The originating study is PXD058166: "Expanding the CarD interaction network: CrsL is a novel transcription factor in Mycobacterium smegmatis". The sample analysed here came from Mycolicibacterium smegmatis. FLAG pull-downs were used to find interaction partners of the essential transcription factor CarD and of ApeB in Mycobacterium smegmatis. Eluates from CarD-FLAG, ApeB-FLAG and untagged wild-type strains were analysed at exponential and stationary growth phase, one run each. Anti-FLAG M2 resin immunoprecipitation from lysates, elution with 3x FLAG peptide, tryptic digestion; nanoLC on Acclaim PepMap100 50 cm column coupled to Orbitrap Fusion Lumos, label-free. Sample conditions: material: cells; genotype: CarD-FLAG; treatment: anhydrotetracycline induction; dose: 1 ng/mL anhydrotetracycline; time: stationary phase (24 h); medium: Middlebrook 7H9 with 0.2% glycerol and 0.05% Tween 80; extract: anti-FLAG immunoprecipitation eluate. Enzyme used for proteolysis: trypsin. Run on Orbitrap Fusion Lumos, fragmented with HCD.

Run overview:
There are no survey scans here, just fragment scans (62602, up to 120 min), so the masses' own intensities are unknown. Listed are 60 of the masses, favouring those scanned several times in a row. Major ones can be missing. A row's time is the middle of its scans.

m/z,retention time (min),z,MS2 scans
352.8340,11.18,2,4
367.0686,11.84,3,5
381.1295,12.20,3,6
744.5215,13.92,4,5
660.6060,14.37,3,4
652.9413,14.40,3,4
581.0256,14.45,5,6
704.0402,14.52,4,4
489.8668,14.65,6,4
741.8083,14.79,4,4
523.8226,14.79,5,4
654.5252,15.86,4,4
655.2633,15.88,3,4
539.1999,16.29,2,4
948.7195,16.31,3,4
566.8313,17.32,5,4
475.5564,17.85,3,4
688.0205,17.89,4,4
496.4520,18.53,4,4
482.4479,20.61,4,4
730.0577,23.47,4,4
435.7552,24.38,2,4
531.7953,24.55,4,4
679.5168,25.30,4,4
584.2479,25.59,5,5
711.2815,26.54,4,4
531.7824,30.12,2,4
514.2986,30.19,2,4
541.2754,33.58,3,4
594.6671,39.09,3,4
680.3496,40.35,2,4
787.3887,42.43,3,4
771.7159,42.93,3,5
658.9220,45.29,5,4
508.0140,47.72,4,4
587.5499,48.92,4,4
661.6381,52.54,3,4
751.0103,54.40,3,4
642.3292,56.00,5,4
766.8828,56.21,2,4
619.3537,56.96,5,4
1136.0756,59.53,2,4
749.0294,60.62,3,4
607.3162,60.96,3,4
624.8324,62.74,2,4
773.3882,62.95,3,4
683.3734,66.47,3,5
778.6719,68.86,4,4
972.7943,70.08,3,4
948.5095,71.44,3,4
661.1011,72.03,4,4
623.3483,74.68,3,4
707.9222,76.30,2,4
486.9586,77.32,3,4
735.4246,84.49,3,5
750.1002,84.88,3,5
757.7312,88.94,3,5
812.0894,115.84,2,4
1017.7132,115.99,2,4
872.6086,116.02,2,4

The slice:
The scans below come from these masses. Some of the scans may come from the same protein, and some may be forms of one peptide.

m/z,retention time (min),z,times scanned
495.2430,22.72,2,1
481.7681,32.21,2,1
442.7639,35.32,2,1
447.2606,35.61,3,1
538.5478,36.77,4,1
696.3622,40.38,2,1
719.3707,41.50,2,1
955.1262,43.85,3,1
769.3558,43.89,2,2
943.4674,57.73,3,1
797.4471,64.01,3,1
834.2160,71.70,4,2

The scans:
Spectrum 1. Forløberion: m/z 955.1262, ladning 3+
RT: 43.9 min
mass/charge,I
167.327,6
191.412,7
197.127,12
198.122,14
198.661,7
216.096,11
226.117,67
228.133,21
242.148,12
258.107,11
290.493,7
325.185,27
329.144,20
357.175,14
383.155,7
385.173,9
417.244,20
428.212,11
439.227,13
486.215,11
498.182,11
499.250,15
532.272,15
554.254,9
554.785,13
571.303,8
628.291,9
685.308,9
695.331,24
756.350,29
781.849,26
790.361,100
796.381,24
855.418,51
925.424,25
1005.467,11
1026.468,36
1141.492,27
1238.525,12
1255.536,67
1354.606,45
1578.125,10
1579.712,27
Candidate peptides:
- AAVQEADAVLTGGTPQVNDTETYDNGVK (0.99)
From: ABC transporter (MSMEG_1704, A0QT42)
Fragment assignments:
y4: 417.244
y5: 532.272
y6: 695.331
y7: 796.381
y8: 925.424
y9: 1026.468
y10: 1141.492
y11: 1255.536
y12: 1354.606
y14: 1579.712
y14 2+: 790.361
b3: 242.148
b5: 499.250
b7: 685.308
b8: 756.350
b9: 855.418
y11-NH3: 1238.525
y14-NH3 2+: 781.849
int PQ-CO: 198.122
int TGG: 216.096
int PQ: 226.117
int VQ: 228.133
int QE: 258.107
int PQV: 325.185
int QEA: 329.144
int VQE: 357.175
int AVQE: 428.212
int PQVN: 439.227
int PQVND: 554.254

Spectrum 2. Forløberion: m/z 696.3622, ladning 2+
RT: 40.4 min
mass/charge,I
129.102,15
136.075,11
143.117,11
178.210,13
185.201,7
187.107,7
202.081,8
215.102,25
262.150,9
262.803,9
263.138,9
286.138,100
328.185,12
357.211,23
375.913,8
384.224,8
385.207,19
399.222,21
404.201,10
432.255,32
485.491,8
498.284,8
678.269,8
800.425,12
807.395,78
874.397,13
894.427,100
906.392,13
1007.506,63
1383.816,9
Candidate peptides:
- VDAVLSPYDGISR (0.99)
From: ABC transporter (MSMEG_1704, A0QT42)
Fragment assignments:
y2: 262.150
y4: 432.255
y7: 807.395
y7 2+: 404.201
y8: 894.427
y9: 1007.506
b2: 215.102
b3: 286.138
b4: 385.207
b5: 498.284
a2: 187.107
a4: 357.211
int DAVL: 399.222
immonium Y: 136.075

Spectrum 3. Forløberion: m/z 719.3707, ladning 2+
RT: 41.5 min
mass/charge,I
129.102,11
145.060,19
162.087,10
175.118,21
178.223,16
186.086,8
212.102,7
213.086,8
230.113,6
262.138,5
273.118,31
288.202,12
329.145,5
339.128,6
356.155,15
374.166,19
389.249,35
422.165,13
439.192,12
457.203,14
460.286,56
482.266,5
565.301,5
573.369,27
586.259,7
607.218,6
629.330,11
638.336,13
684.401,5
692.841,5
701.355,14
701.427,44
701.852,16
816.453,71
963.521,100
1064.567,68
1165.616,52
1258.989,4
Candidate peptides:
- SGQTTFDQIATLR (0.99)
From: ABC transporter (MSMEG_1704, A0QT42)
Fragment assignments:
y1: 175.118
y2: 288.202
y3: 389.249
y4: 460.286
y5: 573.369
y6: 701.427
y7: 816.453
y8: 963.521
y8 2+: 482.266
y9: 1064.567
y10: 1165.616
b2: 145.060
b3: 273.118
b4: 374.166
y6-NH3: 684.401
y11-H2O 2+: 638.336
b4-H2O: 356.155
b5-H2O: 457.203
int GQ: 186.086
int QT-H2O: 212.102
int QT: 230.113

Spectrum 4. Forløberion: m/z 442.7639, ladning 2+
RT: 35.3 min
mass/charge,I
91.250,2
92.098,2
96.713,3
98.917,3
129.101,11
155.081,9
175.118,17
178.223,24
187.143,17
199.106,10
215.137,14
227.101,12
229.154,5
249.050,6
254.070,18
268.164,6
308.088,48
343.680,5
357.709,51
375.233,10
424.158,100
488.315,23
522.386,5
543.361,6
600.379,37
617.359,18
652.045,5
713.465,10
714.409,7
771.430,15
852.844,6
Candidate peptides:
- LGPELSLR (0.99)
From: Transcriptional regulator, TetR family (MSMEI_0999, I7FAZ6)
Fragment assignments:
y1: 175.118
y3: 375.233
y4: 488.315
y5: 617.359
y6: 714.409
y6 2+: 357.709
y7: 771.430
b3: 268.164

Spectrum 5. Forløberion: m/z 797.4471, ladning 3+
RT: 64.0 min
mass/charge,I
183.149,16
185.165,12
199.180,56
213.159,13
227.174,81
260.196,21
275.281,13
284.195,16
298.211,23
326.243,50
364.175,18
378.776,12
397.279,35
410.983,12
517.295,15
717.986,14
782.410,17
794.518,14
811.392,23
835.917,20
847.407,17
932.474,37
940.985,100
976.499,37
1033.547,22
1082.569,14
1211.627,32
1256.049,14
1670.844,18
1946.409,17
Candidate peptides:
- LLVIAPIDGSSLTNTLQHAADLK (0.90)
From: ABC transporter (MSMEG_1704, A0QT42)
Fragment assignments:
y2: 260.196
y5: 517.295
y7: 782.410
y11: 1211.627
y16: 1670.844
y16 2+: 835.917
y18 2+: 940.985
y19 2+: 976.499
y21 2+: 1082.569
b2: 227.174
b3: 326.243
y18-NH3 2+: 932.474
a2: 199.180
int LV-CO: 185.165
int LV: 213.159
int VIA: 284.195
int LVIA: 397.279

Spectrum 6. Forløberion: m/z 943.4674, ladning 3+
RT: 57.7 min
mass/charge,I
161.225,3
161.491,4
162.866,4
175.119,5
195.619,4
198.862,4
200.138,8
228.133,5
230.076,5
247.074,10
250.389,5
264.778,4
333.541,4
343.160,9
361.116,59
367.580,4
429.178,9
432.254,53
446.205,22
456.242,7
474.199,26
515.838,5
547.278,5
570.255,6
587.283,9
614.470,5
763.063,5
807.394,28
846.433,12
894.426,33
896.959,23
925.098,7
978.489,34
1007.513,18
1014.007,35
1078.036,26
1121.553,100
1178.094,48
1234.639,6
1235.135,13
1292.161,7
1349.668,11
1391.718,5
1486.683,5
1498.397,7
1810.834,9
Compared with scan 2, this peptide measures about 1436.67 Da heavier. Shared peaks include scan 2's y4, y7, y8 and y9.
Candidate peptides:
- MDNLLSQAYTSGRVDAVLSPYDGISR (0.99)
From: ABC transporter (MSMEG_1704, A0QT42)
Fragment assignments:
y1: 175.119
y4: 432.254
y5: 547.278
y7: 807.394
y8: 894.426
y9: 1007.513
y13: 1391.718
y16 2+: 846.433
y17 2+: 896.959
y18 2+: 978.489
y19 2+: 1014.007
y20 2+: 1078.036
y21 2+: 1121.553
y22 2+: 1178.094
y23 2+: 1234.639
b2: 247.074
b3: 361.116
b4: 474.199
b5: 587.283
b5-NH3: 570.255
a4: 446.205
int NL-CO: 200.138
int NL: 228.133
int DN: 230.076
int DNL: 343.160
int DNLL: 456.242
y23 2+ isotope: 1235.135

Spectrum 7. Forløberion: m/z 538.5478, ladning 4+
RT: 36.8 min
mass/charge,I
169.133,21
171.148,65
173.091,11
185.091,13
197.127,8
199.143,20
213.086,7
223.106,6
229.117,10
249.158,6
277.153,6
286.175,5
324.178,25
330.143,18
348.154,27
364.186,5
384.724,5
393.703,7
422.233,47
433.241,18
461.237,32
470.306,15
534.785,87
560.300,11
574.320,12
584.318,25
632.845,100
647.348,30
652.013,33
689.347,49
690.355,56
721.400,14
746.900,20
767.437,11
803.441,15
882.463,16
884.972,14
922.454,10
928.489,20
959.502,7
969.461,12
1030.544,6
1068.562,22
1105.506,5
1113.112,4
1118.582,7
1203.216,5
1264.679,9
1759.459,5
Candidate peptides:
- VVPSYLLDPVSVDKSNYKK (0.99)
From: ABC transporter (MSMEG_1704, A0QT42)
Fragment assignments:
y6: 767.437
y7: 882.463
y9: 1068.562
y9 2+: 534.785
y10 2+: 584.318
y11: 1264.679
y11 2+: 632.845
y11 3+: 422.233
y12 2+: 690.355
y13 2+: 746.900
y14 2+: 803.441
y15 2+: 884.972
y16 2+: 928.489
b2: 199.143
a2: 171.148
int VP-CO: 169.133
int PS: 185.091
int VP: 197.127
int DP: 213.086
int LD: 229.117
int YL-CO: 249.158
int YL: 277.153
int VSV: 286.175
int PSY-H2O: 330.143
int PSY: 348.154
int SYL: 364.186
int PSYL: 461.237
int PSYLL: 574.320
int PSYLLD: 689.347

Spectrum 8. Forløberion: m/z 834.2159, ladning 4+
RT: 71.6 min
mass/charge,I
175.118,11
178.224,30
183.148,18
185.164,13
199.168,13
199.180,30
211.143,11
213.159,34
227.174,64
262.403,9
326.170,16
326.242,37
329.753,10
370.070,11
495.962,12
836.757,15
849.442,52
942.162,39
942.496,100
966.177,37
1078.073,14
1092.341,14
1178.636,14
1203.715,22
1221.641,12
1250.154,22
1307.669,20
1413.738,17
Against scan 5, the neutral mass is about 943.52 Da heavier. Shared peaks include that scan's b2 and b3. Shifted by that mass, divided by the ion's charge: scan 5's y16 2+ to 1307.669 (y24 2+ here).
Candidate peptides:
- LLVIAPIDGSSLTNTLQHAADLKIPVISYDR (0.90)
From: ABC transporter (MSMEG_1704, A0QT42)
Fragment assignments:
y1: 175.118
y7: 849.442
y19 2+: 1078.073
y22 2+: 1221.641
y23 2+: 1250.154
y24 2+: 1307.669
y26 3+: 942.162
b2: 227.174
b3: 326.242
a2: 199.180
int PI-CO: 183.148
int LV-CO: 185.164
int PI: 211.143
int LV: 213.159
int PID: 326.170
y26 3+ isotope: 942.496

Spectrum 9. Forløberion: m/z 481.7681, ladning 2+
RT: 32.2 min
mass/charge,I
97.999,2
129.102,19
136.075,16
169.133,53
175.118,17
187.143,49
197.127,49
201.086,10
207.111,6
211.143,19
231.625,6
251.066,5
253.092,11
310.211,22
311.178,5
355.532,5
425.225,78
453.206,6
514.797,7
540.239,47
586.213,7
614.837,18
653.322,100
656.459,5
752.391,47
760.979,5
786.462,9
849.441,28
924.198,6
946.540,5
Candidate peptides:
- IPVISYDR (0.99)
From: ABC transporter (MSMEG_1704, A0QT42)
Fragment assignments:
y1: 175.118
y3: 453.206
y4: 540.239
y5: 653.322
y6: 752.391
y7: 849.441
y7 2+: 425.225
b2: 211.143
b3: 310.211
int PV-CO: 169.133
int PV: 197.127
immonium Y: 136.075

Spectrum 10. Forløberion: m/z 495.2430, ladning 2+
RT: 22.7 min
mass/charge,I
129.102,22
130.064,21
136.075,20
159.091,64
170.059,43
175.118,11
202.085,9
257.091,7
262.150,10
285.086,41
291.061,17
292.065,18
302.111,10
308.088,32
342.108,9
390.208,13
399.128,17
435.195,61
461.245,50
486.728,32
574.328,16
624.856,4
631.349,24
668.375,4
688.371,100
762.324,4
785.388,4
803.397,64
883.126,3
Candidate peptides:
- WDGGLAQSR (0.99)
From: ABC transporter (MSMEG_1704, A0QT42)
Fragment assignments:
y1: 175.118
y2: 262.150
y3: 390.208
y4: 461.245
y5: 574.328
y6: 631.349
y7: 688.371
y8: 803.397
b2: 302.111
y8-H2O: 785.388
prec-NH3 2+: 486.728
immonium W: 159.091

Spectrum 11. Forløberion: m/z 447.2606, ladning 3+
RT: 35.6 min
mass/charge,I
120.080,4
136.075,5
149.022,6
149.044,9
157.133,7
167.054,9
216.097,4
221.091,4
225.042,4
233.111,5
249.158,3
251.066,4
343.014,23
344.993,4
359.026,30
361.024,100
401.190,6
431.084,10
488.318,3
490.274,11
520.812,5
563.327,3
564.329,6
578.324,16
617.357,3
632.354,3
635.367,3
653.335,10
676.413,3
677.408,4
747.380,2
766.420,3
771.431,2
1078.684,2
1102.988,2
Compared with scan 4, the neutral mass is about 455.25 Da heavier. The peaks in common include scan 4's y4, y5 and y7.
Candidate peptides:
- AIDRLGPELSLR (0.90)
From: Transcriptional regulator, TetR family (MSMEI_0999, I7FAZ6)
Fragment assignments:
y4: 488.318
y5: 617.357
y7: 771.431
y9 2+: 520.812
y10 2+: 578.324
a2: 157.133

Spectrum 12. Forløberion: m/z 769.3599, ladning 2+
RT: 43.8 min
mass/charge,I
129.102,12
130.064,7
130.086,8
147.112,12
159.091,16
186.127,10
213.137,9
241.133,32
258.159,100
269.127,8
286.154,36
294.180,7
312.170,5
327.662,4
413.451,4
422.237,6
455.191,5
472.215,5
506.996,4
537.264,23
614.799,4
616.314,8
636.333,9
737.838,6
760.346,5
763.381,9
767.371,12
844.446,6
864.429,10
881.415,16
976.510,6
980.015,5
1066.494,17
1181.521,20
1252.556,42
Candidate peptides:
- WVADGQNMVDQFK (0.99)
From: ABC transporter (MSMEG_1704, A0QT42)
Fragment assignments:
y1: 147.112
y2: 294.180
y3: 422.237
y4: 537.264
y5: 636.333
y6: 767.371
y7: 881.415
y9: 1066.494
y10: 1181.521
y11: 1252.556
b2: 286.154
b4: 472.215
y1-H2O: 129.102
y1-NH3: 130.086
a2: 258.159
prec-H2O 2+: 760.346
immonium W: 159.091

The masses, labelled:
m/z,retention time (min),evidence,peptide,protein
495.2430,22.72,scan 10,WDGGLAQSR,ABC transporter (A0QT42)
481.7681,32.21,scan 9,IPVISYDR,ABC transporter (A0QT42)
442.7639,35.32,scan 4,LGPELSLR,"Transcriptional regulator, TetR family (I7FAZ6)"
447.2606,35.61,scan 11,AIDRLGPELSLR,"Transcriptional regulator, TetR family (I7FAZ6)"
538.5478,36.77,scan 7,VVPSYLLDPVSVDKSNYKK,ABC transporter (A0QT42)
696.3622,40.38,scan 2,VDAVLSPYDGISR,ABC transporter (A0QT42)
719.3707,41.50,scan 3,SGQTTFDQIATLR,ABC transporter (A0QT42)
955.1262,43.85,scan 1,AAVQEADAVLTGGTPQVNDTETYDNGVK,ABC transporter (A0QT42)
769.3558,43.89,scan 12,WVADGQNMVDQFK,ABC transporter (A0QT42)
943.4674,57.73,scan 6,MDNLLSQAYTSGRVDAVLSPYDGISR,ABC transporter (A0QT42)
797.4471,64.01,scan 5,LLVIAPIDGSSLTNTLQHAADLK,ABC transporter (A0QT42)
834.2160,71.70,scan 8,LLVIAPIDGSSLTNTLQHAADLKIPVISYDR,ABC transporter (A0QT42)

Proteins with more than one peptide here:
- Scans 1, 2, 3, 5, 6, 7, 8, 9, 10 and 12: 10 peptides of ABC transporter (MSMEG_1704, A0QT42). These scans cover residues 53-65, 97-127, 205-252 and 305-351 of its 365 residues.
- Scans 4 and 11: 2 peptides of Transcriptional regulator, TetR family (MSMEI_0999, I7FAZ6). These scans cover residues 41-52 of its 245 residues.